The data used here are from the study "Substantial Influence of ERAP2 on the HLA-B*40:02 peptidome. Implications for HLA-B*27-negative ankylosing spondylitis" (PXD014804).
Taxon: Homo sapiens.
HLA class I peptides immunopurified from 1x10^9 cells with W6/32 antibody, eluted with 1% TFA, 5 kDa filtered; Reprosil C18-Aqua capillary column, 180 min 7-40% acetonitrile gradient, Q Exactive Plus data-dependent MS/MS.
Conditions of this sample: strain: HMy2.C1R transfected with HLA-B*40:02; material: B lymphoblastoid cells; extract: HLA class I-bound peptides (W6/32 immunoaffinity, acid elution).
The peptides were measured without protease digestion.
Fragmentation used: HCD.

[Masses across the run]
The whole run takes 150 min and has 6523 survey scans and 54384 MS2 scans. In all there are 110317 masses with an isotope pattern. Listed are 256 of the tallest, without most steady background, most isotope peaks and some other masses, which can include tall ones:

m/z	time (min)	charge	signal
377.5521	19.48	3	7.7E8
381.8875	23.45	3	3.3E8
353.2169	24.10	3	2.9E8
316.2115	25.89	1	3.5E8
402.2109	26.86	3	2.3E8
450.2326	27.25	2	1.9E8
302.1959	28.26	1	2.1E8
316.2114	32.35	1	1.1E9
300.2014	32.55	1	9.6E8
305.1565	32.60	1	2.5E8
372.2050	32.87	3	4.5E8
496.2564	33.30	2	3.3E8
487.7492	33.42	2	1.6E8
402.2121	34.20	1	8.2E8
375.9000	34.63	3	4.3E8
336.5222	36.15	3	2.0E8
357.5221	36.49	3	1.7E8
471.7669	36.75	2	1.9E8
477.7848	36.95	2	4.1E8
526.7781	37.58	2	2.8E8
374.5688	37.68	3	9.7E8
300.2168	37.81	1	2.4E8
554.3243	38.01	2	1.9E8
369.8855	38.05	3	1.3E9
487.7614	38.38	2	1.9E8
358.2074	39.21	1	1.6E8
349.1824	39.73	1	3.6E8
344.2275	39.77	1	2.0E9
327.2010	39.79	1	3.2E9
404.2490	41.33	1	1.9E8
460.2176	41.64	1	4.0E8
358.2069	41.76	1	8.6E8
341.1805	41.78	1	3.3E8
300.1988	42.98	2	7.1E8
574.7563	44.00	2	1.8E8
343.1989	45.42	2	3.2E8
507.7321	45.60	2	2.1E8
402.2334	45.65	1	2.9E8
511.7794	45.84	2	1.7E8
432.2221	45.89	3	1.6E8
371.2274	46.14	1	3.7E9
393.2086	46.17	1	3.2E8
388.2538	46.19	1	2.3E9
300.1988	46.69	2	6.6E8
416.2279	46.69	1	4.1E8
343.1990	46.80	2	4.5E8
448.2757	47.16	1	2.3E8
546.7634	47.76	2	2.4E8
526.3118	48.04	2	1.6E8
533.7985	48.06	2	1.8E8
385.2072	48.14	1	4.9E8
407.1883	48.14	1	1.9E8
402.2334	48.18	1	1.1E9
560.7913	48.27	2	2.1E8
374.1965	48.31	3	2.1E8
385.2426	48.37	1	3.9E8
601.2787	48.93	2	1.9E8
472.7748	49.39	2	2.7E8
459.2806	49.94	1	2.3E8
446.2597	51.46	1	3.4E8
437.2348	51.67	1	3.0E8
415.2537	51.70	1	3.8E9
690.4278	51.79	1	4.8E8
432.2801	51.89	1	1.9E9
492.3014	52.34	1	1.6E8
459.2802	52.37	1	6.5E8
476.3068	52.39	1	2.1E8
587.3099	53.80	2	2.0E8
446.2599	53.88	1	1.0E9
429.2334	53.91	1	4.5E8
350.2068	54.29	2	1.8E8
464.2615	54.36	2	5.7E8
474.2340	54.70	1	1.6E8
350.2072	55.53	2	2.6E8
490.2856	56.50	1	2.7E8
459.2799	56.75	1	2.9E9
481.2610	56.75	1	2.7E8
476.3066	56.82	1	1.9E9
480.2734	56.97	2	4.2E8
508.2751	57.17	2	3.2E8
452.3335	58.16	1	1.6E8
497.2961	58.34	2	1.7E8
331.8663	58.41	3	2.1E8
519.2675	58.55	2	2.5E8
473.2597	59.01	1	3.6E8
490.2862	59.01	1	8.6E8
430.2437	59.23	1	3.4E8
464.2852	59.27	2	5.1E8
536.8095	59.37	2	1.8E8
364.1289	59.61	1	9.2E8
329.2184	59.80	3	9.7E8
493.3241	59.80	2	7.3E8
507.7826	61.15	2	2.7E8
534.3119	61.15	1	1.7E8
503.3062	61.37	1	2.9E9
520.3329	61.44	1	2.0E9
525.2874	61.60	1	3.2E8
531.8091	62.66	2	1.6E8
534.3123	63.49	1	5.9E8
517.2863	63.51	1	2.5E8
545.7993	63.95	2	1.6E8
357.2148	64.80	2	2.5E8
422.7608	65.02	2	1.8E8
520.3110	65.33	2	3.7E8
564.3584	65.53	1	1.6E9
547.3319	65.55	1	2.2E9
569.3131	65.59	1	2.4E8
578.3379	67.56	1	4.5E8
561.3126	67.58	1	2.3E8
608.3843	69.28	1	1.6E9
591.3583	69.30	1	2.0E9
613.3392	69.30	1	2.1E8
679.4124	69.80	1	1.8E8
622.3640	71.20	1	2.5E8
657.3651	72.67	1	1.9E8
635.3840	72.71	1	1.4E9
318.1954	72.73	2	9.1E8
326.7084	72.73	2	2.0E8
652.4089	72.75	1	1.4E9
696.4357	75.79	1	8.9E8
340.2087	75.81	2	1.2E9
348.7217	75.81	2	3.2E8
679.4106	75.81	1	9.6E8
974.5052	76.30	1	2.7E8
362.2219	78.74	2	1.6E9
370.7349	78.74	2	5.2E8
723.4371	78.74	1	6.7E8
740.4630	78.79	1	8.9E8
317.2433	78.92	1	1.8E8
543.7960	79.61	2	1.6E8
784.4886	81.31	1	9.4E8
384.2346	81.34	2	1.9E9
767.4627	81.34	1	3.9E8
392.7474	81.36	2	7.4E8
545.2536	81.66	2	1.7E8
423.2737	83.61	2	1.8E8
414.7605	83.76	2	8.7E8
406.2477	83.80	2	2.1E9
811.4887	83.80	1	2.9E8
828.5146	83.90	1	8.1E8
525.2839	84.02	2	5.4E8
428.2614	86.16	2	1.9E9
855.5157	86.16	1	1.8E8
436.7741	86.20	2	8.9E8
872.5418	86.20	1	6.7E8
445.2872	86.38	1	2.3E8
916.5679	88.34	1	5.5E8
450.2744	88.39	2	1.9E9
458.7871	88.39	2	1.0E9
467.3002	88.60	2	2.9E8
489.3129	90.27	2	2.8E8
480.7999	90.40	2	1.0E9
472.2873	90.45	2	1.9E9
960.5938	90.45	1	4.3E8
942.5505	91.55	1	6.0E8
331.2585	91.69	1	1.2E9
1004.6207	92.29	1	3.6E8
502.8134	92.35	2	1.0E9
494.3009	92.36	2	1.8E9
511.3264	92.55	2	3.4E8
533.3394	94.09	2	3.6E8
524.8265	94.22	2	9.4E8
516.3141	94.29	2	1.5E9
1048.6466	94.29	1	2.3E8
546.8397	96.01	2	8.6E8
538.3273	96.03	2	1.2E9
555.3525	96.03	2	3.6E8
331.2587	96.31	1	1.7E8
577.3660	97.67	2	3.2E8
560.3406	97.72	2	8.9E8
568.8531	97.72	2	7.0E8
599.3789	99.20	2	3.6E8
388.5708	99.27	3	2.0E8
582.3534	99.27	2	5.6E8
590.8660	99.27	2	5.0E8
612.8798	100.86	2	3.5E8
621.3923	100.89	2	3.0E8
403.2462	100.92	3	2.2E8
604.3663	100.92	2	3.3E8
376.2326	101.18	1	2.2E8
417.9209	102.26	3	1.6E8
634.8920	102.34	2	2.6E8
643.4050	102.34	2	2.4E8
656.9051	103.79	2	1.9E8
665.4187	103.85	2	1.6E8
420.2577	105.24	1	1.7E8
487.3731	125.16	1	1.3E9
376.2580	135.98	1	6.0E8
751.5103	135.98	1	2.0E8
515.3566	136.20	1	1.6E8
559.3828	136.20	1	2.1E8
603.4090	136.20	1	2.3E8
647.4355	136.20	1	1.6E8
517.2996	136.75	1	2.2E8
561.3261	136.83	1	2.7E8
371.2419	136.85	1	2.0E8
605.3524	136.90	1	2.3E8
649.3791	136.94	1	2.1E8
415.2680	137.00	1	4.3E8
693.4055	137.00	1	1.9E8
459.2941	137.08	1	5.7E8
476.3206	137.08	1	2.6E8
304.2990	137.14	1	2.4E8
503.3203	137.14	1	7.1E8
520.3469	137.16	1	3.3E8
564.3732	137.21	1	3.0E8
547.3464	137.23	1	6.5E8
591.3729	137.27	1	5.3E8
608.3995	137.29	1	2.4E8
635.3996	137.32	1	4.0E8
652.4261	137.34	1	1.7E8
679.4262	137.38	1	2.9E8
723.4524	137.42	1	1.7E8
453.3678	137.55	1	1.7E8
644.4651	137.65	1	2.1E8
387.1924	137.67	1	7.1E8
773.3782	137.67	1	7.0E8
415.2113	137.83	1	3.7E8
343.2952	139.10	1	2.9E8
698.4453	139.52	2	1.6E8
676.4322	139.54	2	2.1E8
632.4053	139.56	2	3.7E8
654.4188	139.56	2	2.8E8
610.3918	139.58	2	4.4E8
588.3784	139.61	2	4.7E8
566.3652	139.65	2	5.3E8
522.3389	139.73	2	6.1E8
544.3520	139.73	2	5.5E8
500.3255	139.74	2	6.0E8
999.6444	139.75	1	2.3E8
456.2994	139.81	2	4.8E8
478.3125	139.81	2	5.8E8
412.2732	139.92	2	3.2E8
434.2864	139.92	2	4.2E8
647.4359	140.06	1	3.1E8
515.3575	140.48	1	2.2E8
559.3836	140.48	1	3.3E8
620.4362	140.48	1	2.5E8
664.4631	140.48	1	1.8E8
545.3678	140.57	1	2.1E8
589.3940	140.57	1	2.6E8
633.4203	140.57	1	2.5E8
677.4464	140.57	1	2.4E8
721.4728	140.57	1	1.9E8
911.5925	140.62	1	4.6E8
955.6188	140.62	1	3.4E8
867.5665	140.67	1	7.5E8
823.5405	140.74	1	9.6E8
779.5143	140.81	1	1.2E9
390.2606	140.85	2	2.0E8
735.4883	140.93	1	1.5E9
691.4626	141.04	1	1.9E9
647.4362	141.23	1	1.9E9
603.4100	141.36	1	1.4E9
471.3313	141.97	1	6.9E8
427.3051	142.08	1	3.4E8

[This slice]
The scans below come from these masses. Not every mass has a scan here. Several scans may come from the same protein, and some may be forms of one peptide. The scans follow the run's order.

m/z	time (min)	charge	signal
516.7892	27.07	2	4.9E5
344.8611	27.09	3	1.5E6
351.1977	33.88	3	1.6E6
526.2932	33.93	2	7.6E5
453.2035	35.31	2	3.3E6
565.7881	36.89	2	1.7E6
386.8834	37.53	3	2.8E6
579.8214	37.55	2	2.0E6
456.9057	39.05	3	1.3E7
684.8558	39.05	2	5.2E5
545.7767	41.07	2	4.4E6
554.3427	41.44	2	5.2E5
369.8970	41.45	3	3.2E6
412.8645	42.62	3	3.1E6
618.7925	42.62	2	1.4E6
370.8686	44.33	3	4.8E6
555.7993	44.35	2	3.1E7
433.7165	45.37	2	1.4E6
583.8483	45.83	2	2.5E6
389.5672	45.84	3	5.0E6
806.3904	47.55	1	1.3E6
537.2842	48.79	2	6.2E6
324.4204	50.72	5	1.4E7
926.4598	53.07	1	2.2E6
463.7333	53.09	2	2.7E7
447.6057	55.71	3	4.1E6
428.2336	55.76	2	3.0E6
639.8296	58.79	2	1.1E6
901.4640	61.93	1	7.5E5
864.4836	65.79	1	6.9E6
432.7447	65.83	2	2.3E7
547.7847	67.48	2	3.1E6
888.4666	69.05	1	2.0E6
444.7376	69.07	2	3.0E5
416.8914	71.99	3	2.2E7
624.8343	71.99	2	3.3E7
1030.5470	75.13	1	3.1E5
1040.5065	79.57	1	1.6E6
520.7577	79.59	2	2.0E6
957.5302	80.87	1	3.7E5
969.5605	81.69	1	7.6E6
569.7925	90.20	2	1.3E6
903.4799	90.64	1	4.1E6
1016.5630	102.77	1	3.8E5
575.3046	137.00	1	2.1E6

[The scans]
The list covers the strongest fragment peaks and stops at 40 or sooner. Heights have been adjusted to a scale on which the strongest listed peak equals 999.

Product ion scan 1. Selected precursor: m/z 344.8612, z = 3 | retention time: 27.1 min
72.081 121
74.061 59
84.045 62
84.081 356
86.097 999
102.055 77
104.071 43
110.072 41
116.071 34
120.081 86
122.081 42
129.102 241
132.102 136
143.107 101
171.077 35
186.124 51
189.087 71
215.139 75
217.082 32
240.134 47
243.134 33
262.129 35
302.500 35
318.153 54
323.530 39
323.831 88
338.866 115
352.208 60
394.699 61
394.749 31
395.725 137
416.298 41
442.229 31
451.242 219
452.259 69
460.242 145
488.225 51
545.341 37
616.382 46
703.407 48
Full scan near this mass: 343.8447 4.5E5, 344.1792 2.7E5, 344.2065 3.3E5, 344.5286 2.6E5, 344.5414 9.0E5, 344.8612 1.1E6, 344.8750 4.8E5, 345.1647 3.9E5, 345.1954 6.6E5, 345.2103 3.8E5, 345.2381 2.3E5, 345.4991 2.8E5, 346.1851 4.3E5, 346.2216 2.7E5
Candidate: IESSAEKRL
Confidence: almost certain
Other possibilities: none found
From: Forkhead box protein O1 (FOXO1, Q12778)
Fragment annotation: {"86.097": "immonium L/I", "84.081": "immonium K-17", "451.242": "b8^2", "460.242": "y8^2", "395.725": "y7^2", "132.102": "y1", "102.055": "immonium E", "215.139": "a2", "189.087": "internal ES-28", "84.045": "immonium E-18", "352.208": "y6^2", "703.407": "y6", "616.382": "y5", "416.298": "y3", "545.341": "y4", "243.134": "b2", "217.082": "internal ES", "442.229": "b8-18^2"}

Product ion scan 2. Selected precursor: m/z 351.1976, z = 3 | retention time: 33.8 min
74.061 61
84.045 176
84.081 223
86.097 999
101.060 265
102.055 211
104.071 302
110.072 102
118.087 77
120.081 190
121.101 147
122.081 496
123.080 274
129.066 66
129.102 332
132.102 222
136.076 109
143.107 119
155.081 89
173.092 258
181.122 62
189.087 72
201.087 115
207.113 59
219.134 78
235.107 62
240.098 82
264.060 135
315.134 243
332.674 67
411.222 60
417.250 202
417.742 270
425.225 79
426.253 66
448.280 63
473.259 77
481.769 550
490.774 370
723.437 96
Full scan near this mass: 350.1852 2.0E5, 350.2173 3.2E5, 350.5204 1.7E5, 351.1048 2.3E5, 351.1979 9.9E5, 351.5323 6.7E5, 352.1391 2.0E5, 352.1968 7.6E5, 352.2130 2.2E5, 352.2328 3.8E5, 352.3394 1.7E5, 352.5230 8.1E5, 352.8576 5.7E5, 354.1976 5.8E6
Candidate: AEQFKKTSL
Confidence: almost certain
Other possibilities: none found
From: A-kinase anchor protein 8 (AKAP8, O43823)
Fragment annotation: {"86.097": "immonium L/I", "481.769": "y8-18^2", "490.774": "y8^2", "417.742": "y7-17^2", "173.092": "a2", "84.081": "immonium K-17", "132.102": "y1", "102.055": "immonium E", "417.250": "y7-18^2", "120.081": "immonium F", "84.045": "immonium E-18", "201.087": "b2", "723.437": "y6", "219.134": "y2", "189.087": "internal TS", "426.253": "y7^2", "448.280": "y4", "74.061": "immonium T"}

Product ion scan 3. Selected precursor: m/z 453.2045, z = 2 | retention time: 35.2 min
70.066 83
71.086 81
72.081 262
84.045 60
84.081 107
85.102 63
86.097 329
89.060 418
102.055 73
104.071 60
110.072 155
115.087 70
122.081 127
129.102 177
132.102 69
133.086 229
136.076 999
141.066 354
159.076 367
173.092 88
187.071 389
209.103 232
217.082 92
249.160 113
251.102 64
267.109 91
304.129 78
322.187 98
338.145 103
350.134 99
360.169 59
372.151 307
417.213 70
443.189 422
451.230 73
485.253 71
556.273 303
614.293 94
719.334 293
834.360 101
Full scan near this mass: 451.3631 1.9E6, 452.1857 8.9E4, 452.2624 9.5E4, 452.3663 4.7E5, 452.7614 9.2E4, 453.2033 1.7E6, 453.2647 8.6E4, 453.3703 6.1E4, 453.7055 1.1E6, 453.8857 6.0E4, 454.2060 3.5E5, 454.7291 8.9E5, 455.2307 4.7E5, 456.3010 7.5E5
Candidate: ADYLAHES
Confidence: almost certain
Other possibilities: none found
From: Coatomer subunit epsilon (COPE, O14579)
Fragment annotation: {"136.076": "immonium Y", "443.189": "y4", "187.071": "b2", "159.076": "a2", "86.097": "immonium L/I", "372.151": "y3", "556.273": "y5", "719.334": "y6", "209.103": "internal AH", "110.072": "immonium H", "338.145": "internal AHE", "834.360": "y7", "350.134": "b3", "322.187": "internal LAH", "217.082": "y2-18", "267.109": "internal HE", "102.055": "immonium E", "451.230": "internal LAHE", "485.253": "internal YLAH", "84.045": "immonium E-18", "360.169": "y6^2"}

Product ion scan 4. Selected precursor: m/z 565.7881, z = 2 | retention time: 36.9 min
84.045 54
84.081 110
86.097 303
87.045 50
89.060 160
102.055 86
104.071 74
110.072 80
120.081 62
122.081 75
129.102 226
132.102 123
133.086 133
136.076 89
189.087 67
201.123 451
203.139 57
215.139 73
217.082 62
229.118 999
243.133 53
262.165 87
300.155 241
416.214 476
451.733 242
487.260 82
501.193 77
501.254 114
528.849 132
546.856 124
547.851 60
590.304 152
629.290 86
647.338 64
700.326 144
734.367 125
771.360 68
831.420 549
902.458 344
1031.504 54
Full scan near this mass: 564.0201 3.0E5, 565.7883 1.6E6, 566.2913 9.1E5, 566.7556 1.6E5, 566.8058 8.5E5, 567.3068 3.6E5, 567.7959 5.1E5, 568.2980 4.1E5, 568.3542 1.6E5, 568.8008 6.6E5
Candidate: VEAPSSNDKAL
Confidence: almost certain
Other possibilities: none found
From: NPC intracellular cholesterol transporter 1 (NPC1, O15118)
Fragment annotation: {"229.118": "b2", "831.420": "y8", "416.214": "y8^2", "201.123": "a2", "902.458": "y9", "86.097": "immonium L/I", "451.733": "y9^2", "300.155": "b3", "734.367": "y7", "132.102": "y1", "84.081": "immonium K-17", "629.290": "internal PSSNDK", "102.055": "immonium E", "501.193": "internal PSSND", "647.338": "y6", "203.139": "y2", "1031.504": "y10", "84.045": "immonium E-18"}

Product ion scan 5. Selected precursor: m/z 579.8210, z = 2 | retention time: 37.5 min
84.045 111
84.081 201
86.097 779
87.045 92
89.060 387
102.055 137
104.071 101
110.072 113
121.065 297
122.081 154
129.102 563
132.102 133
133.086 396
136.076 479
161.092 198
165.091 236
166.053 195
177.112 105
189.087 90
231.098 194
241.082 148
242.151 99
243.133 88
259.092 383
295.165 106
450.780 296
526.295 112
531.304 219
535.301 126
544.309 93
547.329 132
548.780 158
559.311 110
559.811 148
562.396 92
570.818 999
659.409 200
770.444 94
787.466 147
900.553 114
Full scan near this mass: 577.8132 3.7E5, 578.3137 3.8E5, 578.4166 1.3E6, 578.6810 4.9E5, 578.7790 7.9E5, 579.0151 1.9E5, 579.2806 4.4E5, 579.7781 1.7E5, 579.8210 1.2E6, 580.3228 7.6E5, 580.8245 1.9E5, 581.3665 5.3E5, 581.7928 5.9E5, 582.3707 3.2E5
Candidate: EEIQKKLEAA
Confidence: almost certain
Other possibilities: none found
From: Stathmin (STMN1, P16949) (or a close relative)
Fragment annotation: {"570.818": "precursor-18^2", "86.097": "immonium L/I", "259.092": "b2", "450.780": "y8^2", "84.081": "immonium K-17", "659.409": "y6", "161.092": "y2", "231.098": "a2", "241.082": "b2-18", "787.466": "y7", "102.055": "a1", "535.301": "b9^2", "900.553": "y8", "526.295": "b9-18^2", "84.045": "immonium E-18", "242.151": "internal IQ", "770.444": "y7-17", "243.133": "internal EI"}

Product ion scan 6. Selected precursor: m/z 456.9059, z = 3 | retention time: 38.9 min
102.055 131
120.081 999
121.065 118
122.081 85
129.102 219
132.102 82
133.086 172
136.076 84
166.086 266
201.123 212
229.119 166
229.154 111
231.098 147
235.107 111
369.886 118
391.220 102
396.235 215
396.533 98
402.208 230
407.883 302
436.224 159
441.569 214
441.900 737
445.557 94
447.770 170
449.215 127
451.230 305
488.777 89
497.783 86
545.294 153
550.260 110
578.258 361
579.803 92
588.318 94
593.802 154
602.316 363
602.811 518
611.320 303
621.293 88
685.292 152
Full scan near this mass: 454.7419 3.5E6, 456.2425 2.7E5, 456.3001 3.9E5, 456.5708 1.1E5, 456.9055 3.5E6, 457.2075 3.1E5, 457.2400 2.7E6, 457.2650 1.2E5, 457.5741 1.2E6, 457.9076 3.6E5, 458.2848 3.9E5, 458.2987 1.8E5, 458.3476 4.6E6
Candidate: REYELRKNNF
Confidence: highly likely
Other possibilities: none found
From: Large ribosomal subunit protein uL5 (RPL11, P62913)
Fragment annotation: {"120.081": "immonium F", "602.316": "b9^2", "578.258": "b4", "451.230": "precursor-17^3", "166.086": "y1", "396.235": "y6^2", "593.802": "b9-17^2", "545.294": "b8^2", "102.055": "immonium E", "449.215": "b3", "550.260": "a4", "136.076": "immonium Y"}

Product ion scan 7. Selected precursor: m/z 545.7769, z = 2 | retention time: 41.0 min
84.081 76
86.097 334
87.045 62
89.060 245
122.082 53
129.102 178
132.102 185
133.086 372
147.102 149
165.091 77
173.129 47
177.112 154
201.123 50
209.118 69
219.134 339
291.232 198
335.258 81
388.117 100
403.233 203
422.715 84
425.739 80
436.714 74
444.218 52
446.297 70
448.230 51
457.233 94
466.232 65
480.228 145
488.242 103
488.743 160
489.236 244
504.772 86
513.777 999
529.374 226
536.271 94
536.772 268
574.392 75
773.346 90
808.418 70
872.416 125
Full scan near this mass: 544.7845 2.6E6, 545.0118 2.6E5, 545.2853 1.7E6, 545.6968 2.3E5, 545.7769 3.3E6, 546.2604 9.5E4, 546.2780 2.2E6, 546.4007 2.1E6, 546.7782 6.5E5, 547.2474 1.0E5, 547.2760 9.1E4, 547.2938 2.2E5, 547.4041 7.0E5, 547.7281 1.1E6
Candidate: (-17.03)-QEM(+15.99)EKKVSL
Confidence: almost certain
Other possibilities: none found
From: BBSome complex member BBS4 (BBS4, Q96RK4)
Fragment annotation: {"513.777": "precursor-64^2", "219.134": "y2", "86.097": "immonium L/I", "536.772": "precursor-18^2", "132.102": "y1", "480.228": "b8^2", "872.416": "b7", "388.117": "b3", "773.346": "b6", "425.739": "y7^2", "84.081": "immonium K-17", "574.392": "y5", "436.714": "b7^2", "808.418": "b7-64", "446.297": "y4", "201.123": "y2-18"}

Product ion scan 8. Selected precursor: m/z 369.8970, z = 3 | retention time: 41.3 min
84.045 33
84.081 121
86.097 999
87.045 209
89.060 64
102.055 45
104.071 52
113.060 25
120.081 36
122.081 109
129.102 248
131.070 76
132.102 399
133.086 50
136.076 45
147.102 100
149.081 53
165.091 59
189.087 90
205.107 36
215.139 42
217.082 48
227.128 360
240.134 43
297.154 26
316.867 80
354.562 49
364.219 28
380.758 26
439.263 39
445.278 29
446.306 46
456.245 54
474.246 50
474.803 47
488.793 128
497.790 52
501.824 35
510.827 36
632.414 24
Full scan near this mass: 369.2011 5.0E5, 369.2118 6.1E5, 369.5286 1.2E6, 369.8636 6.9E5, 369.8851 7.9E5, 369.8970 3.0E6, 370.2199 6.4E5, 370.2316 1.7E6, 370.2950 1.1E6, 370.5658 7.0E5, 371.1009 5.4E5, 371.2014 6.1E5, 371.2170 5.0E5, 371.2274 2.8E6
Candidate: SEKYKKLVL
Confidence: almost certain
Other possibilities: none found
From: Matrin-3 (MATR3, P43243)
Fragment annotation: {"86.097": "immonium L/I", "132.102": "y1", "488.793": "b8^2", "84.081": "immonium K-17", "189.087": "a2", "217.082": "b2", "446.306": "y7^2", "136.076": "immonium Y", "102.055": "immonium E", "439.263": "b7^2", "510.827": "y8^2", "501.824": "y8-18^2", "84.045": "immonium E-18", "364.219": "precursor-17^3"}

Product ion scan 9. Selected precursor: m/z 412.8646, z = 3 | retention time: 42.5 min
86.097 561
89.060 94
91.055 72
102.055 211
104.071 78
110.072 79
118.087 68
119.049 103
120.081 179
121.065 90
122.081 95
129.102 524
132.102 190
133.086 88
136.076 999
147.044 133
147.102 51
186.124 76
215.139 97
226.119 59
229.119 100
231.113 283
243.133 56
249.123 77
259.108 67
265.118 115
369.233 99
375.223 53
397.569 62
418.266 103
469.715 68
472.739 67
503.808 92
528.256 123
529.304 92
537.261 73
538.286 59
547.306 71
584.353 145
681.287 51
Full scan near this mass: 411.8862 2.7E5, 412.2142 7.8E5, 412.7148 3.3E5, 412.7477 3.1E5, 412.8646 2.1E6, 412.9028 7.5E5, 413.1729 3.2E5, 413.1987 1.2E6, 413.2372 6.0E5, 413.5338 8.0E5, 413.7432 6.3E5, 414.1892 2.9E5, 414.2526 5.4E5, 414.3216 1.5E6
Candidate: YEDKYYKEV
Confidence: almost certain
Other possibilities: none found
From: Midasin (MDN1, Q9NU22)
Fragment annotation: {"136.076": "immonium Y", "102.055": "immonium E", "528.256": "y8-18^2", "265.118": "a2", "229.119": "y2-18", "537.261": "y8^2", "118.087": "y1", "472.739": "y7^2", "538.286": "y4", "375.223": "y3", "681.287": "b5-18"}

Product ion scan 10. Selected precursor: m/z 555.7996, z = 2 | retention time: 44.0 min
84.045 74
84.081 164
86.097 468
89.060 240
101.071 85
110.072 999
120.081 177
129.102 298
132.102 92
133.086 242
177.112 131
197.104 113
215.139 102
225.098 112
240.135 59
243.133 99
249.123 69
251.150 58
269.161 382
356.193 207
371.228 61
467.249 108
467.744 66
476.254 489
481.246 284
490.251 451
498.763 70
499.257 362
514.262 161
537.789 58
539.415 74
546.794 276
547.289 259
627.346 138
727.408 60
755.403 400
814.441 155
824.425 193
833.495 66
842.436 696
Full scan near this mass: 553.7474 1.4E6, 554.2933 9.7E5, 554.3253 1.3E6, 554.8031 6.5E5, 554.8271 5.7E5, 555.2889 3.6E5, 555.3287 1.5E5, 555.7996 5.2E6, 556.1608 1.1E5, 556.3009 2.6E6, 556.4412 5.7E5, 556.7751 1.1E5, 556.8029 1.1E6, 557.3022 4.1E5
Candidate: REVEIQSHL
Confidence: almost certain
Other possibilities: none found
From: Aurora kinase A (AURKA, O14965)
Fragment annotation: {"110.072": "immonium H", "842.436": "b7", "86.097": "immonium L/I", "490.251": "b8^2", "755.403": "b6", "269.161": "y2", "481.246": "b8-18^2", "546.794": "precursor-18^2", "547.289": "precursor-17^2", "356.193": "y3", "824.425": "b7-18", "514.262": "b4", "814.441": "a7", "627.346": "b5", "197.104": "internal SH-28", "225.098": "internal SH", "215.139": "internal EI-28", "243.133": "internal EI", "132.102": "y1", "101.071": "immonium Q", "84.045": "immonium E-18", "249.123": "b4-17^2", "727.408": "a6", "251.150": "y2-18"}

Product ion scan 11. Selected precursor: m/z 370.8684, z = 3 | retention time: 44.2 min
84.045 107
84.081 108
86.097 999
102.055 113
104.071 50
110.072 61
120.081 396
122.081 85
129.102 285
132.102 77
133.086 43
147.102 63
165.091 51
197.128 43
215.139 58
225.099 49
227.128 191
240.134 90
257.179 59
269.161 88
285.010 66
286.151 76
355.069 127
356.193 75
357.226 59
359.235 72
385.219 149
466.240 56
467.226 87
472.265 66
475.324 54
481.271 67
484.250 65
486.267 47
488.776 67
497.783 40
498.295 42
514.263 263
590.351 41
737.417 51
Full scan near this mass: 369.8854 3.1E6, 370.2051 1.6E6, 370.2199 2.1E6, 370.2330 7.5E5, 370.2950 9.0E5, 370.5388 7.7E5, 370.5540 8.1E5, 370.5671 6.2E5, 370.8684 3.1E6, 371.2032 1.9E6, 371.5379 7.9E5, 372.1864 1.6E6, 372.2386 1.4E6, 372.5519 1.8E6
The same neutral mass as scan 10, in a different charge state and at about the same time. The peaks in common include that scan's b4, y1, y2 and y3.
Candidate: REVEIQSHL
Confidence: almost certain
Other possibilities: none found
From: Aurora kinase A (AURKA, O14965)
Fragment annotation: {"86.097": "immonium L/I", "514.263": "b4", "385.219": "b3", "102.055": "immonium E", "84.045": "immonium E-18", "269.161": "y2", "467.226": "y4-17", "132.102": "y1", "286.151": "b2", "356.193": "y3", "484.250": "y4", "110.072": "immonium H", "357.226": "a3", "466.240": "y4-18", "225.099": "internal SH", "486.267": "a4"}

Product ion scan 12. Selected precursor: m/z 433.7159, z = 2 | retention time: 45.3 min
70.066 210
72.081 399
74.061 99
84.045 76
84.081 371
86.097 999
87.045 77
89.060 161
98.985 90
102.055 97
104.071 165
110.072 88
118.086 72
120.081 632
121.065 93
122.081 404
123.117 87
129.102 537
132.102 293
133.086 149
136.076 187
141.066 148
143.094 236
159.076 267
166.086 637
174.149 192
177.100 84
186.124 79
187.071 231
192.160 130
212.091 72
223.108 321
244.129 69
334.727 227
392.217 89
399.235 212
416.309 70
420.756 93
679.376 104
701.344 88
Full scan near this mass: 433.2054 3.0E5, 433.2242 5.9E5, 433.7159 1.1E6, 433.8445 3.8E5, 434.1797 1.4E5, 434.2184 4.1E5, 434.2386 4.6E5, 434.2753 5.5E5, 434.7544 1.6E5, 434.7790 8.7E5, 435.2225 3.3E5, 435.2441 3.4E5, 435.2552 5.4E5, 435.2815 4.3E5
Candidate: KDIEASGF
Confidence: more likely than not
Other possibilities: GTLSGVEGF, less likely
From: Rho GTPase-activating protein 30 (ARHGAP30, Q7Z6I6), if the peptide is right
Fragment annotation, assuming the first: {"86.097": "immonium L/I", "166.086": "y1", "120.081": "immonium F", "84.081": "immonium K-17", "223.108": "y2", "102.055": "immonium E", "701.344": "b7", "84.045": "immonium E-18", "244.129": "b2"}

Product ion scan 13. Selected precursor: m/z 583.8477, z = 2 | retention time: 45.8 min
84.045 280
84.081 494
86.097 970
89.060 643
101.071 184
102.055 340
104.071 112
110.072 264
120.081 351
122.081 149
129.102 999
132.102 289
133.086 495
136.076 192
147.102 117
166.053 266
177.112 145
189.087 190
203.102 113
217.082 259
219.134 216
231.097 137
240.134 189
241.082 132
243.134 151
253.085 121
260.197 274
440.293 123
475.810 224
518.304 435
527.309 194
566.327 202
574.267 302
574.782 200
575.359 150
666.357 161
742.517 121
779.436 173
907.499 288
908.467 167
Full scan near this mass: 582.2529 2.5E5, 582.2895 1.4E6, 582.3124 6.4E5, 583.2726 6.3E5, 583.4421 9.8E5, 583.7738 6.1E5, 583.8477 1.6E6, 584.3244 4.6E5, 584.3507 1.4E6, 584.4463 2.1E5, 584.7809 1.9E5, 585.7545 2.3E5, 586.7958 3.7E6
Candidate: SEAHKLLQKL
Confidence: almost certain
Other possibilities: none found
From: Anaphase-promoting complex subunit 5 (ANAPC5, Q9UJX4)
Fragment annotation: {"86.097": "immonium L/I", "84.081": "immonium K-17", "518.304": "b9^2", "102.055": "immonium E", "132.102": "y1", "907.499": "b8", "84.045": "immonium E-18", "260.197": "y2", "110.072": "immonium H", "217.082": "b2", "475.810": "y8^2", "189.087": "a2", "101.071": "immonium Q", "779.436": "b7", "666.357": "b6", "440.293": "y7^2", "742.517": "y6"}

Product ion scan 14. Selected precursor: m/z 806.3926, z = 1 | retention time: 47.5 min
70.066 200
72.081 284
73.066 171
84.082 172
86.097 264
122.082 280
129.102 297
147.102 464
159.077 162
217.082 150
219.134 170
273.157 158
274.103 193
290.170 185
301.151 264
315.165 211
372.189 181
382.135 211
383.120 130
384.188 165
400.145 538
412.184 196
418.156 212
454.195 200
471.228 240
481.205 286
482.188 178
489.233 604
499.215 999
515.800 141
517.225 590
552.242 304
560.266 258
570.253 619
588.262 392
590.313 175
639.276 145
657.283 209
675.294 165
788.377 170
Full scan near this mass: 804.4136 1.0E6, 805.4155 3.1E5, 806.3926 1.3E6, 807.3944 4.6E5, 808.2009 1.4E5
Candidate: SEGSGVASL
Confidence: almost certain
Other possibilities: none found
From: Rho GTPase-activating protein 30 (ARHGAP30, Q7Z6I6)
Fragment annotation: {"499.215": "b6-18", "570.253": "b7-18", "489.233": "a6", "517.225": "b6", "400.145": "b5-18", "588.262": "b7", "72.081": "immonium V", "301.151": "internal GSGV", "86.097": "immonium L/I", "560.266": "a7", "418.156": "b5", "315.165": "internal SGVA", "657.283": "b8-18", "274.103": "b3", "290.170": "y3", "590.313": "y7", "219.134": "y2", "788.377": "precursor-18", "675.294": "b8", "159.077": "internal AS", "217.082": "b2"}

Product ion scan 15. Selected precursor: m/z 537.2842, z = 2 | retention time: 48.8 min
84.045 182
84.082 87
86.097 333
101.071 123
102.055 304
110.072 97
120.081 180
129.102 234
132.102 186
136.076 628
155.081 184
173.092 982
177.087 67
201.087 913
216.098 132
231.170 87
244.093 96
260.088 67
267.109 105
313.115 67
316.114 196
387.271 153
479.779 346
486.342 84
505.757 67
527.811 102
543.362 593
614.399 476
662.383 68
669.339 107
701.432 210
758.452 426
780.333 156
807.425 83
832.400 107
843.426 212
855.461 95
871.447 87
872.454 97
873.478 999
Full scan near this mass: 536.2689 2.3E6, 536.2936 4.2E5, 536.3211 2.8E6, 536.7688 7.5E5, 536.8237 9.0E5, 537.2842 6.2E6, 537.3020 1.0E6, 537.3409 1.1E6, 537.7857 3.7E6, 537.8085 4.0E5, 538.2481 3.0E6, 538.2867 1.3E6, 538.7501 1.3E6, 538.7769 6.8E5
Candidate: AEDGSAGVRVL
Confidence: almost certain
Other possibilities: none found
From: Zinc finger CCCH-type with G patch domain-containing protein (ZGPAT, Q8N5A5)
Fragment annotation: {"873.478": "y9", "173.092": "a2", "201.087": "b2", "543.362": "y5", "614.399": "y6", "758.452": "y8", "86.097": "immonium L/I", "102.055": "immonium E", "701.432": "y7", "316.114": "b3", "132.102": "y1", "84.045": "immonium E-18", "387.271": "y3", "216.098": "internal GSA", "855.461": "y9-18", "231.170": "y2", "486.342": "y4", "260.088": "internal DGS"}

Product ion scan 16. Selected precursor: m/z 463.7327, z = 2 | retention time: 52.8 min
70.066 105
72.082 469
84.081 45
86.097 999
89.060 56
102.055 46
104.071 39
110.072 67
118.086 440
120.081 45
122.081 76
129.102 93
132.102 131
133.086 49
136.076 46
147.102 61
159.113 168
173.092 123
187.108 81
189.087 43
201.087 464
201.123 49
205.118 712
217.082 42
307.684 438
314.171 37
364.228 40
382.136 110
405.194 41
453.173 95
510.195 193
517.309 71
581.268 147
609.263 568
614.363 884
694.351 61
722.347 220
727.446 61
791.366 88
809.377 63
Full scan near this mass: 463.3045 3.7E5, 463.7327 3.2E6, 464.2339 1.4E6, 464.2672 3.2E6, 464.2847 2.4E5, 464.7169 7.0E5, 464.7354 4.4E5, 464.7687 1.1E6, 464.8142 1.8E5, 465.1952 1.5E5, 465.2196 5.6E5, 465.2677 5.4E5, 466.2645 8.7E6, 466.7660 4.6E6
Candidate: DEHAGVISV
Confidence: almost certain
Other possibilities: none found
From: Ragulator complex protein LAMTOR5 (LAMTOR5, O43504)
Fragment annotation: {"86.097": "immonium L/I", "205.118": "y2", "609.263": "b6", "72.082": "immonium V", "118.086": "y1", "722.347": "b7", "510.195": "b5", "581.268": "a6", "382.136": "b3", "453.173": "b4", "791.366": "b8-18", "187.108": "y2-18", "110.072": "immonium H", "809.377": "b8", "694.351": "a7", "201.123": "internal IS", "102.055": "immonium E", "217.082": "a2", "405.194": "b8^2"}
Likely co-fragmented peptide: AEIPGVRSV/2 at m/z 464.27, with b2 201.087, b3 314.171, y5 517.309, y6 614.363, y7 727.446

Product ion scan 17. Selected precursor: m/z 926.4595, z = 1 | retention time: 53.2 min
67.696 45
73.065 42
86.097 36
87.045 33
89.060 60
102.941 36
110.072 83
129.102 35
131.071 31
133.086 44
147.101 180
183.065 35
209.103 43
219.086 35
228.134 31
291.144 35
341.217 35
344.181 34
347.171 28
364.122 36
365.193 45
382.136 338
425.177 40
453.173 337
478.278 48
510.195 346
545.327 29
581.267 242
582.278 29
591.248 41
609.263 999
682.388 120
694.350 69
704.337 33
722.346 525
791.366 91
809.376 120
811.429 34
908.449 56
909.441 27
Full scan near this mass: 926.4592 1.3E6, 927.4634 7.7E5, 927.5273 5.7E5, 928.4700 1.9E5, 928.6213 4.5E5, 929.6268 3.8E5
The same neutral mass as scan 16, in a different charge state and at about the same time. Shared peaks include that scan's b3, b4, b5, b6, b7 and b8.
Candidate: DEHAGVISV
Confidence: almost certain
Other possibilities: none found
From: Ragulator complex protein LAMTOR5 (LAMTOR5, O43504)
Fragment annotation: {"609.263": "b6", "722.346": "b7", "510.195": "b5", "382.136": "b3", "453.173": "b4", "581.267": "a6", "682.388": "y7", "809.376": "b8", "791.366": "b8-18", "110.072": "immonium H", "694.350": "a7", "908.449": "precursor-18", "365.193": "internal HAGV", "209.103": "internal HA", "591.248": "b6-18", "425.177": "a4", "86.097": "immonium L/I", "341.217": "internal AGVI", "811.429": "y8", "704.337": "b7-18", "228.134": "internal AGV", "545.327": "y6"}

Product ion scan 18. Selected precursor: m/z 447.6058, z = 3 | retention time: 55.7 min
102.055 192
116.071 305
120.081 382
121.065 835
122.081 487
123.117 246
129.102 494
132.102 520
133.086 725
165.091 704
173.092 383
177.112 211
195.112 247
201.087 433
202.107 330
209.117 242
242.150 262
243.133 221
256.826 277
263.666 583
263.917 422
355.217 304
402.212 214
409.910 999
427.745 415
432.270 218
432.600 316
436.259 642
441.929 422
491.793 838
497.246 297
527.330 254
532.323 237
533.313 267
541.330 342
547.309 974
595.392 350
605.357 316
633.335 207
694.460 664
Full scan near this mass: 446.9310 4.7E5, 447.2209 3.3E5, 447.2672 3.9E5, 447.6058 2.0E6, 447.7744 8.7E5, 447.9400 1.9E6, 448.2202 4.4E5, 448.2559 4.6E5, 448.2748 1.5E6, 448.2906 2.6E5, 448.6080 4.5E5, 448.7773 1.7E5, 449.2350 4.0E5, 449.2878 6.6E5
Candidate: RERELLGKVQL
Confidence: highly likely
Other possibilities: none found
From: Extended synaptotagmin-1 (ESYT1, Q9BSJ8)
Fragment annotation: {"491.793": "b8^2", "132.102": "y1", "441.929": "precursor-17^3", "427.745": "b7^2", "541.330": "b9^2", "605.357": "b10^2", "242.150": "y2-18", "532.323": "b9-18^2", "243.133": "y2-17", "102.055": "immonium E"}

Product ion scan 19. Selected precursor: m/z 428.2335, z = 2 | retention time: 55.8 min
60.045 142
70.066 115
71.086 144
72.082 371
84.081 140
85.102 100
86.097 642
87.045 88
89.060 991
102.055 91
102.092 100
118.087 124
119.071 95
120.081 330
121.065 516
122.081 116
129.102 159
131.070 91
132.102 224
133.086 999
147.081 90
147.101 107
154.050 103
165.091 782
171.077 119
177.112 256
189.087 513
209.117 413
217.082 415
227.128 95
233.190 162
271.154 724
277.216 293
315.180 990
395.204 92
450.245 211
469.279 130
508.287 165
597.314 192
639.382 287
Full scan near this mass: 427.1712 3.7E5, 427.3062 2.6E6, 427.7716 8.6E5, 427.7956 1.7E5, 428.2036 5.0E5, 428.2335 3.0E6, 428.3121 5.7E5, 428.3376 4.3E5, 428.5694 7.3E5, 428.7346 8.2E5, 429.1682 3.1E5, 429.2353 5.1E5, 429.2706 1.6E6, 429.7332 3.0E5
Candidate: SEAVSHLL
Confidence: highly likely
Other possibilities: none found
From: Midasin (MDN1, Q9NU22)
Fragment annotation: {"86.097": "immonium L/I", "189.087": "a2", "217.082": "b2", "72.082": "immonium V", "639.382": "y6", "132.102": "y1", "60.045": "a1", "469.279": "y4", "395.204": "internal AVSH", "102.055": "immonium E"}

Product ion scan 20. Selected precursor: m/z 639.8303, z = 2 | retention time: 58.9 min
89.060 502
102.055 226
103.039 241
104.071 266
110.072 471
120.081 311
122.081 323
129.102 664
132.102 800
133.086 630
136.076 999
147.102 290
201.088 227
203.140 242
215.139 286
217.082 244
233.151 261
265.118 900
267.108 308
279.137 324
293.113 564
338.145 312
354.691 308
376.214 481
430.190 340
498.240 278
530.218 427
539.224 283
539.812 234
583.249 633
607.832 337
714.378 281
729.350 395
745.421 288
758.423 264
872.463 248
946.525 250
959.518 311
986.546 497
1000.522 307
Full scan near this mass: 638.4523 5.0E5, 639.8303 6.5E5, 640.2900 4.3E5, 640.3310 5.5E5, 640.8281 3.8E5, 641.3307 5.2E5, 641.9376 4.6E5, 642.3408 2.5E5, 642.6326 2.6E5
Candidate: YEPRVINQM(+15.99)L
Confidence: almost certain
Other possibilities: none found
From: Transcription initiation factor TFIID subunit 9B (TAF9B, Q9HBM6) (or a close relative)
Fragment annotation: {"136.076": "immonium Y", "265.118": "a2", "132.102": "y1", "293.113": "b2", "986.546": "y8", "607.832": "precursor-64^2", "279.137": "y2", "1000.522": "b8", "215.139": "y2-64", "758.423": "b6", "872.463": "b7", "102.055": "immonium E"}

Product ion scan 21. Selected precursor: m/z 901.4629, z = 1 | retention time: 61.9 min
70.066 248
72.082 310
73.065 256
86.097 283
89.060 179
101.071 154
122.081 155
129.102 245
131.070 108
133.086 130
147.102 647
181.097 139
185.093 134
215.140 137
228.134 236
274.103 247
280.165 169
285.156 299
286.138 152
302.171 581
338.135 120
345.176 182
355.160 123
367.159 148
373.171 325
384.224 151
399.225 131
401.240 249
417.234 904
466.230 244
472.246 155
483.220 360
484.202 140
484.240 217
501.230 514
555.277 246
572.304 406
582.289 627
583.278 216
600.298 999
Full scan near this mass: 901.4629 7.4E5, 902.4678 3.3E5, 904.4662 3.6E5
Candidate: SEGVQVPSV
Confidence: almost certain
Other possibilities: none found
From: Small ribosomal subunit protein uS2B (RPSA2, A0A8I5KQE6) (or a close relative)
Fragment annotation: {"600.298": "b6", "582.289": "b6-18", "302.171": "y3", "501.230": "b5", "572.304": "a6", "483.220": "b5-18", "373.171": "b4", "72.082": "immonium V", "285.156": "internal GVQ", "401.240": "y4", "70.066": "immonium P", "274.103": "b3", "228.134": "internal VQ", "345.176": "a4", "101.071": "immonium Q", "286.138": "internal EGV", "384.224": "internal GVQV", "484.202": "b5-17", "185.093": "internal PS", "355.160": "b4-18"}

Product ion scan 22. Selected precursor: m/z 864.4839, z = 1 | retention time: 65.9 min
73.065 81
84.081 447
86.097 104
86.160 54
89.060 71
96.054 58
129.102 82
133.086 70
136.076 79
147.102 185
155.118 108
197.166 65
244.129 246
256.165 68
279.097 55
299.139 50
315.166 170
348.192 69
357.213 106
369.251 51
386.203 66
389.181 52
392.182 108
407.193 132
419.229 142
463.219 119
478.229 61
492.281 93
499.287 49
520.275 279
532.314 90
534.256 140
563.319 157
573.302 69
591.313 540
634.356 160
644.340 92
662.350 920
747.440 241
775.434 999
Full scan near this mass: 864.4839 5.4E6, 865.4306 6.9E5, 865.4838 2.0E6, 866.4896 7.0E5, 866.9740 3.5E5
Candidate: KDYLAAIA
Confidence: almost certain
Other possibilities: none found
From: Proteasome subunit alpha type-2 (PSMA2, P25787)
Fragment annotation: {"775.434": "b7", "662.350": "b6", "591.313": "b5", "84.081": "immonium K-17", "520.275": "b4", "244.129": "b2", "747.440": "a7", "634.356": "a6", "563.319": "a5", "419.229": "internal YLAA", "407.193": "b3", "463.219": "internal DYLA", "392.182": "internal DYL", "86.097": "immonium L/I", "492.281": "a4", "644.340": "b6-18", "136.076": "immonium Y", "573.302": "b5-18", "348.192": "internal YLA", "256.165": "y3-18", "279.097": "internal DY", "369.251": "internal LAAI"}

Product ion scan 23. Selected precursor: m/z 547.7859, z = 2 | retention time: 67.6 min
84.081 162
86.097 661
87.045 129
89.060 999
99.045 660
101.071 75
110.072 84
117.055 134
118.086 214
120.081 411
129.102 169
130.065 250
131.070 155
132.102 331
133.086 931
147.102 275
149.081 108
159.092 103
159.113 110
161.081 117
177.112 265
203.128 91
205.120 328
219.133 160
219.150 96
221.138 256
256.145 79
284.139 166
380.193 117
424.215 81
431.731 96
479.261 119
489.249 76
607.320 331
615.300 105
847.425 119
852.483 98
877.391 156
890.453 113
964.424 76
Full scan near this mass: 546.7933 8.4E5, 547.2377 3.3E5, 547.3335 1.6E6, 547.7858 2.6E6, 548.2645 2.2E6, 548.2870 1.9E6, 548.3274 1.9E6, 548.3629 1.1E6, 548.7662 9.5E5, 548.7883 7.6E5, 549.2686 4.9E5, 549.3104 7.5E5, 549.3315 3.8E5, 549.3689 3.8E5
Candidate: LEHVQPWSV
Confidence: almost certain
Other possibilities: none found
From: ATP-dependent 6-phosphofructokinase, platelet type (PFKP, Q01813)
Fragment annotation: {"86.097": "immonium L/I", "607.320": "b5", "205.120": "y2", "118.086": "y1", "479.261": "b4", "380.193": "b3", "890.453": "b7", "159.092": "immonium W", "110.072": "immonium H", "489.249": "b8^2", "101.071": "immonium Q"}

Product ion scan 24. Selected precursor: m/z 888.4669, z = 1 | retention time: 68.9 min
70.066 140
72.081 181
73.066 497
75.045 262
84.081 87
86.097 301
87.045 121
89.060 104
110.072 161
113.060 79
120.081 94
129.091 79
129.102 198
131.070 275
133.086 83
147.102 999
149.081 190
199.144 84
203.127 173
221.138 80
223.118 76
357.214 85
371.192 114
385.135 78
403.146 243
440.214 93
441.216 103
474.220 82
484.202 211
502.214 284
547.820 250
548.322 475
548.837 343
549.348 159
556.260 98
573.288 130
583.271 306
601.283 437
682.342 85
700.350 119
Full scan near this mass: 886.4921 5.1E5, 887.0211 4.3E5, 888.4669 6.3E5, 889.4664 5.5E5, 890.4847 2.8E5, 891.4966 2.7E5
Candidate: TEGDVVVGI
Confidence: almost certain
Other possibilities: none found
From: Trifunctional purine biosynthetic protein adenosine-3 (GART, P22102)
Fragment annotation: {"601.283": "b6", "583.271": "b6-18", "86.097": "immonium L/I", "502.214": "b5", "403.146": "b4", "484.202": "b5-18", "72.081": "immonium V", "573.288": "a6", "700.350": "b7", "371.192": "internal GDVV", "682.342": "b7-18", "474.220": "a5", "385.135": "b4-18"}

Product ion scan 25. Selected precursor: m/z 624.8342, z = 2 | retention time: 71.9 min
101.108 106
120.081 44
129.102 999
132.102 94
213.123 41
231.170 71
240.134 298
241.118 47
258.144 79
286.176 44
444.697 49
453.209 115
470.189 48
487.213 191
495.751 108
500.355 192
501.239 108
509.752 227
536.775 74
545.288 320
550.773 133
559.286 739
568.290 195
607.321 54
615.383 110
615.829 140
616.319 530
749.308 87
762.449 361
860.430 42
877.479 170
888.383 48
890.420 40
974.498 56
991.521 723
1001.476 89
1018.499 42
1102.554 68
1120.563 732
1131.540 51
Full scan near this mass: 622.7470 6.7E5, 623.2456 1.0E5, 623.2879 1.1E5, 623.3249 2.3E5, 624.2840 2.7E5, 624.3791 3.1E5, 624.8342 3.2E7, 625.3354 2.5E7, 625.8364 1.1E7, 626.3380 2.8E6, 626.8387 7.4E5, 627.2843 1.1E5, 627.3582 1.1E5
Candidate: KENDFDRLVL
Confidence: almost certain
Other possibilities: none found
From: Coatomer subunit epsilon (COPE, O14579)
Fragment annotation: {"559.286": "b9^2", "1120.563": "y9", "991.521": "y8", "616.319": "precursor-17^2", "762.449": "y6", "240.134": "b2-18", "509.752": "b8^2", "500.355": "y4", "487.213": "b4", "877.479": "y7", "615.829": "precursor-18^2", "550.773": "b9-17^2", "453.209": "b7^2", "615.383": "y5", "501.239": "b8-17^2", "101.108": "a1", "132.102": "y1", "1001.476": "b8-17", "749.308": "b6", "258.144": "b2", "231.170": "y2", "1102.554": "y9-18", "974.498": "y8-17", "444.697": "b7-17^2", "888.383": "b7-17", "470.189": "b4-17", "241.118": "b2-17", "120.081": "immonium F", "1018.499": "b8"}

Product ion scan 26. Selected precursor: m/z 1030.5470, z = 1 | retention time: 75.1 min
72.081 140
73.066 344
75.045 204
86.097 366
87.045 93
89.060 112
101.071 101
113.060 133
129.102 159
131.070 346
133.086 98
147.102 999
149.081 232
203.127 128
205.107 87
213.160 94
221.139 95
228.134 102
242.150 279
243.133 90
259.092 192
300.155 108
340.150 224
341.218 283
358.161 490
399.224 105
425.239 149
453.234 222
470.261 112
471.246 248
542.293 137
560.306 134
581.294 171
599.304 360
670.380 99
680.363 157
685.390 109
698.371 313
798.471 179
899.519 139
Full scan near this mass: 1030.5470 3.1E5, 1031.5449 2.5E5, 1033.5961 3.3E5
Candidate: EEVLQVNSL
Confidence: almost certain
Other possibilities: none found
From: Extended synaptotagmin-1 (ESYT1, Q9BSJ8)
Fragment annotation: {"358.161": "b3", "86.097": "immonium L/I", "599.304": "b5", "698.371": "b6", "341.218": "internal VLQ", "471.246": "b4", "453.234": "b4-18", "259.092": "b2", "581.294": "b5-18", "680.363": "b6-18", "72.081": "immonium V", "542.293": "y5-18", "560.306": "y5", "470.261": "internal EVLQ", "101.071": "immonium Q", "670.380": "a6"}

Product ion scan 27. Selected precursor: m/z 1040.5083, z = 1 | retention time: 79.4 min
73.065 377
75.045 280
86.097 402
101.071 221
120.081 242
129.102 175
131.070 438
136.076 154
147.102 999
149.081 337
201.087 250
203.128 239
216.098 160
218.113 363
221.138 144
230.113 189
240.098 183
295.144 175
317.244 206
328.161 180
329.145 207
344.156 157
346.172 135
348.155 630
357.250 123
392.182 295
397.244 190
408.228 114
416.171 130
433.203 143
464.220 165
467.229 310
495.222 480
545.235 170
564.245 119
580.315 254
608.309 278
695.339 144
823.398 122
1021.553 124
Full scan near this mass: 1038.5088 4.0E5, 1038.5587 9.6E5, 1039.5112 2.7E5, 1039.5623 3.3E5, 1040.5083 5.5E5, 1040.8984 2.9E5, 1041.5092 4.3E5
Candidate: AEFFLSQQA
Confidence: almost certain
Other possibilities: none found
From: Anaphase-promoting complex subunit 5 (ANAPC5, Q9UJX4)
Fragment annotation: {"348.155": "b3", "495.222": "b4", "86.097": "immonium L/I", "218.113": "y2", "467.229": "a4", "608.309": "b5", "580.315": "a5", "201.087": "b2", "120.081": "immonium F", "101.071": "immonium Q", "328.161": "y3-18", "344.156": "internal SQQ", "695.339": "b6", "433.203": "y4", "346.172": "y3", "823.398": "b7", "408.228": "internal FFL"}

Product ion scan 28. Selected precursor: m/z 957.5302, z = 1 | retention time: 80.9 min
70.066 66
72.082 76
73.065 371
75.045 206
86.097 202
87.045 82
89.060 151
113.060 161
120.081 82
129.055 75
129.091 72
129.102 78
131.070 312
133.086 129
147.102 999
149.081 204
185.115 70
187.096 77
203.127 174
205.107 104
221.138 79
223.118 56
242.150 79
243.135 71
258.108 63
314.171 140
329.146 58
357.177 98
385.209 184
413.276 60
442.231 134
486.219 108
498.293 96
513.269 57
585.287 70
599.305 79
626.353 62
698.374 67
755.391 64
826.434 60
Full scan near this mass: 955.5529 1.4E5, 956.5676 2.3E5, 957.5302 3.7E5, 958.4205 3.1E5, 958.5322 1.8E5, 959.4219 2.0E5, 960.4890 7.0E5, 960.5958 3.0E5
Candidate: AELALQEAI
Confidence: almost certain
Other possibilities: none found
From: Anaphase-promoting complex subunit 5 (ANAPC5, Q9UJX4)
Fragment annotation: {"86.097": "immonium L/I", "385.209": "b4", "314.171": "b3", "442.231": "y4-18", "498.293": "b5", "755.391": "b7", "626.353": "b6", "826.434": "b8"}

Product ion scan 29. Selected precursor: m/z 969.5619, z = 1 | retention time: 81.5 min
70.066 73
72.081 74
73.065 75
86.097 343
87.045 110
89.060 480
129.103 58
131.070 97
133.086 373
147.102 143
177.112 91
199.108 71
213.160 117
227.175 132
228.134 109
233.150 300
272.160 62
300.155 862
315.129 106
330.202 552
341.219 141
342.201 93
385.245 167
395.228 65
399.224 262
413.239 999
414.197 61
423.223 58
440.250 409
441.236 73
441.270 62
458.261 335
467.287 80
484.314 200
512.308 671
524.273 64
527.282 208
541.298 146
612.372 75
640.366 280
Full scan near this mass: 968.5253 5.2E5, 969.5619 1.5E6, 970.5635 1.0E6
Candidate: ADILVQPTL
Confidence: almost certain
Other possibilities: none found
From: Midasin (MDN1, Q9NU22)
Fragment annotation: {"413.239": "b4", "300.155": "b3", "512.308": "b5", "330.202": "y3", "440.250": "y4-18", "86.097": "immonium L/I", "458.261": "y4", "233.150": "y2", "640.366": "b6", "484.314": "a5", "385.245": "a4", "341.219": "internal LVQ", "227.175": "internal IL", "213.160": "internal LV", "228.134": "internal VQ", "342.201": "internal DIL", "612.372": "a6", "72.081": "immonium V", "441.236": "y4-17", "70.066": "immonium P", "199.108": "internal PT", "395.228": "b4-18", "272.160": "a3", "441.270": "internal DILV"}

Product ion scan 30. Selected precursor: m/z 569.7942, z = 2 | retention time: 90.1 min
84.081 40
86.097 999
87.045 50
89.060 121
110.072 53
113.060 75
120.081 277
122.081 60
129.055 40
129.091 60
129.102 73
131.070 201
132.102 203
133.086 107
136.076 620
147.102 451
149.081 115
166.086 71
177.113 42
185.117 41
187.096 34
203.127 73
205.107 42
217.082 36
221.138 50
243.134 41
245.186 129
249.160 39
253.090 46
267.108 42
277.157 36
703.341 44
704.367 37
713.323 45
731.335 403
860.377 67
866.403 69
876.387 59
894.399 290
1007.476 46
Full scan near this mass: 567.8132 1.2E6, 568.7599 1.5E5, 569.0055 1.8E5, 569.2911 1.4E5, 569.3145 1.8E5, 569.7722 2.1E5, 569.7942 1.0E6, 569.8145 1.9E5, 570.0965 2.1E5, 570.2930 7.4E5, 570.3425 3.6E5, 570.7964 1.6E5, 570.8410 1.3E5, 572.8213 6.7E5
Candidate: HETSLYYLL
Confidence: highly likely
Other possibilities: none found
From: Protein CLEC16A (CLEC16A, Q2KHT3)
Fragment annotation: {"86.097": "immonium L/I", "136.076": "immonium Y", "731.335": "b6", "894.399": "b7", "132.102": "y1", "245.186": "y2", "866.403": "a7", "876.387": "b7-18", "110.072": "immonium H", "1007.476": "b8", "713.323": "b6-18", "703.341": "a6", "267.108": "b2"}

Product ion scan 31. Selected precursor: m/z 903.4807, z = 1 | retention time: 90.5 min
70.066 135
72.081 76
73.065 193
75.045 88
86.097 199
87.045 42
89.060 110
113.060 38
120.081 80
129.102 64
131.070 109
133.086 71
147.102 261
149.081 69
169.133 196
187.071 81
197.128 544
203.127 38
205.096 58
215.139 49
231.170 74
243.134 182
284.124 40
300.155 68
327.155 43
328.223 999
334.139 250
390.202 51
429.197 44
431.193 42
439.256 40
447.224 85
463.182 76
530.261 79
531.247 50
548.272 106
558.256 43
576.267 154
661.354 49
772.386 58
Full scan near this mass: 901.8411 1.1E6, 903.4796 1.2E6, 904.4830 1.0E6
Candidate: LEFGEPVL
Confidence: almost certain
Other possibilities: none found
From: Midasin (MDN1, Q9NU22)
Fragment annotation: {"328.223": "y3", "197.128": "internal PV", "334.139": "internal EFG", "86.097": "immonium L/I", "169.133": "internal PV-28", "243.134": "b2", "576.267": "b5", "70.066": "immonium P", "548.272": "a5", "447.224": "b4", "187.071": "internal GE", "120.081": "immonium F", "72.081": "immonium V", "463.182": "internal EFGE", "231.170": "y2", "205.096": "internal FG", "772.386": "b7", "390.202": "b3", "661.354": "y6", "215.139": "a2", "558.256": "b5-18", "431.193": "internal FGEP", "439.256": "y4-18", "284.124": "internal GEP"}

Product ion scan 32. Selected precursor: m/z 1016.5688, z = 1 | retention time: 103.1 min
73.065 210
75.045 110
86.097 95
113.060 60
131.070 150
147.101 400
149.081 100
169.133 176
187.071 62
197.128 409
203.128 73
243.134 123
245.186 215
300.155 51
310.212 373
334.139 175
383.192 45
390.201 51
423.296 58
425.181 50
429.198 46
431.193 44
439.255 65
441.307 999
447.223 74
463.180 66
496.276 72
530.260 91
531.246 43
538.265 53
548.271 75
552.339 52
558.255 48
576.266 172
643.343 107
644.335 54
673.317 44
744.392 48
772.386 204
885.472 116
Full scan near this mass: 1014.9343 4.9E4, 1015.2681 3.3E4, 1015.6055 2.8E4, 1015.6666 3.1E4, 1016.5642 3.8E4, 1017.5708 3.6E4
Against scan 31, the neutral mass is about 113.09 Da heavier. The peaks in common include scan 31's b2, b3, b4, b5 and b7. Shifted by that mass: that scan's y3 to 441.307 (y4 here).
Candidate: LEFGEPVLL
Confidence: almost certain
Other possibilities: none found
From: Midasin (MDN1, Q9NU22)
Fragment annotation: {"441.307": "y4", "197.128": "internal PV", "310.212": "internal PVL", "245.186": "y2", "772.386": "b7", "169.133": "internal PV-28", "334.139": "internal EFG", "576.266": "b5", "243.134": "b2", "885.472": "b8", "86.097": "immonium L/I", "548.271": "a5", "447.223": "b4", "463.180": "internal EFGE", "439.255": "internal EPVL", "187.071": "internal GE", "423.296": "y4-18", "552.339": "y5-18", "390.201": "b3", "558.255": "b5-18", "744.392": "a7", "383.192": "internal GEPV", "431.193": "internal FGEP", "673.317": "b6"}

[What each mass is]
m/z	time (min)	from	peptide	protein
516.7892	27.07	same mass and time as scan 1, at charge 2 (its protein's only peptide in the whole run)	IESSAEKRL	FOXO1 (rests on one peptide)
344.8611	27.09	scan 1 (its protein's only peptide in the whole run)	IESSAEKRL	FOXO1 (rests on one peptide)
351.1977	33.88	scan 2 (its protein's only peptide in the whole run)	AEQFKKTSL	AKAP8 (rests on one peptide)
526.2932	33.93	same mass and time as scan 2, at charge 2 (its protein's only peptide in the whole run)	AEQFKKTSL	AKAP8 (rests on one peptide)
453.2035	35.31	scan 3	ADYLAHES	COPE
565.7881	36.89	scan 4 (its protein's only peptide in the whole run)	VEAPSSNDKAL	NPC1 (rests on one peptide)
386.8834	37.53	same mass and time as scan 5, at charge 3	EEIQKKLEAA	STMN1 (or a close relative)
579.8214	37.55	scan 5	EEIQKKLEAA	STMN1 (or a close relative)
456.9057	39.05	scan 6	REYELRKNNF	RPL11
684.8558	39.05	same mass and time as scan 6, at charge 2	REYELRKNNF	RPL11
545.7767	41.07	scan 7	(-17.03)-QEM(+15.99)EKKVSL	BBS4
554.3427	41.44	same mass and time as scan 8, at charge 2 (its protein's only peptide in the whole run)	SEKYKKLVL	MATR3 (rests on one peptide)
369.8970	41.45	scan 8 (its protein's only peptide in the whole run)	SEKYKKLVL	MATR3 (rests on one peptide)
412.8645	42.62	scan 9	YEDKYYKEV	MDN1
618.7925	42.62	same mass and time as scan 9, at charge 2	YEDKYYKEV	MDN1
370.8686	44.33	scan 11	REVEIQSHL	AURKA
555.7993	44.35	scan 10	REVEIQSHL	AURKA
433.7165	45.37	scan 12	KDIEASGF (uncertain)	ARHGAP30, if the peptide is right
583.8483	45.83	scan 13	SEAHKLLQKL	ANAPC5
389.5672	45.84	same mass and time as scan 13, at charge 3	SEAHKLLQKL	ANAPC5
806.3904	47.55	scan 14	SEGSGVASL	ARHGAP30
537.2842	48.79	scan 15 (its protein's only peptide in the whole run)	AEDGSAGVRVL	ZGPAT (rests on one peptide)
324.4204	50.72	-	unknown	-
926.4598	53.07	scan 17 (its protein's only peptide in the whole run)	DEHAGVISV	LAMTOR5 (rests on one peptide)
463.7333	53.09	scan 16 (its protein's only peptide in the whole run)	DEHAGVISV	LAMTOR5 (rests on one peptide)
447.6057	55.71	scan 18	RERELLGKVQL	ESYT1
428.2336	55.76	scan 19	SEAVSHLL	MDN1
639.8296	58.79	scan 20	YEPRVINQM(+15.99)L	TAF9B (or a close relative)
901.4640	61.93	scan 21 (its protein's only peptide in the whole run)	SEGVQVPSV	RPSA2 (or a close relative) (rests on one peptide)
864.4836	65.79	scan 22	KDYLAAIA	PSMA2
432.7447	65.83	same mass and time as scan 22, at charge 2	KDYLAAIA	PSMA2
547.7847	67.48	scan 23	LEHVQPWSV	PFKP
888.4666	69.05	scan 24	TEGDVVVGI	GART
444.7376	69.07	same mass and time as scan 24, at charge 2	TEGDVVVGI	GART
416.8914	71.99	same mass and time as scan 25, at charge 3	KENDFDRLVL	COPE
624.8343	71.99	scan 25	KENDFDRLVL	COPE
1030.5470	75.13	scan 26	EEVLQVNSL	ESYT1
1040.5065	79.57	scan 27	AEFFLSQQA	ANAPC5
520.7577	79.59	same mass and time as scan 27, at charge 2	AEFFLSQQA	ANAPC5
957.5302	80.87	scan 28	AELALQEAI	ANAPC5
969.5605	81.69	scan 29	ADILVQPTL	MDN1
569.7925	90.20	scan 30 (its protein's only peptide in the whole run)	HETSLYYLL	CLEC16A (rests on one peptide)
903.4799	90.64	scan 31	LEFGEPVL	MDN1
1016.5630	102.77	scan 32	LEFGEPVLL	MDN1
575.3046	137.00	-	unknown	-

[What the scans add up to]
- Scans 3 and 25: 2 peptides of Coatomer subunit epsilon (COPE, O14579). These scans cover residues 88-95 and 293-302 of its 308 residues.
- Scans 9, 19, 29, 31 and 32: 5 peptides of Midasin (MDN1, Q9NU22). These scans cover residues 1380-1388, 2766-2774, 3586-3594 and 3735-3742 of its 5596 residues.
- Scans 13, 27 and 28: 3 peptides of Anaphase-promoting complex subunit 5 (ANAPC5, Q9UJX4). These scans cover residues 212-220, 320-328 and 558-567 of its 755 residues.
- Scans 18 and 26: 2 peptides of Extended synaptotagmin-1 (ESYT1, Q9BSJ8). These scans cover residues 778-786 and 1068-1078 of its 1104 residues.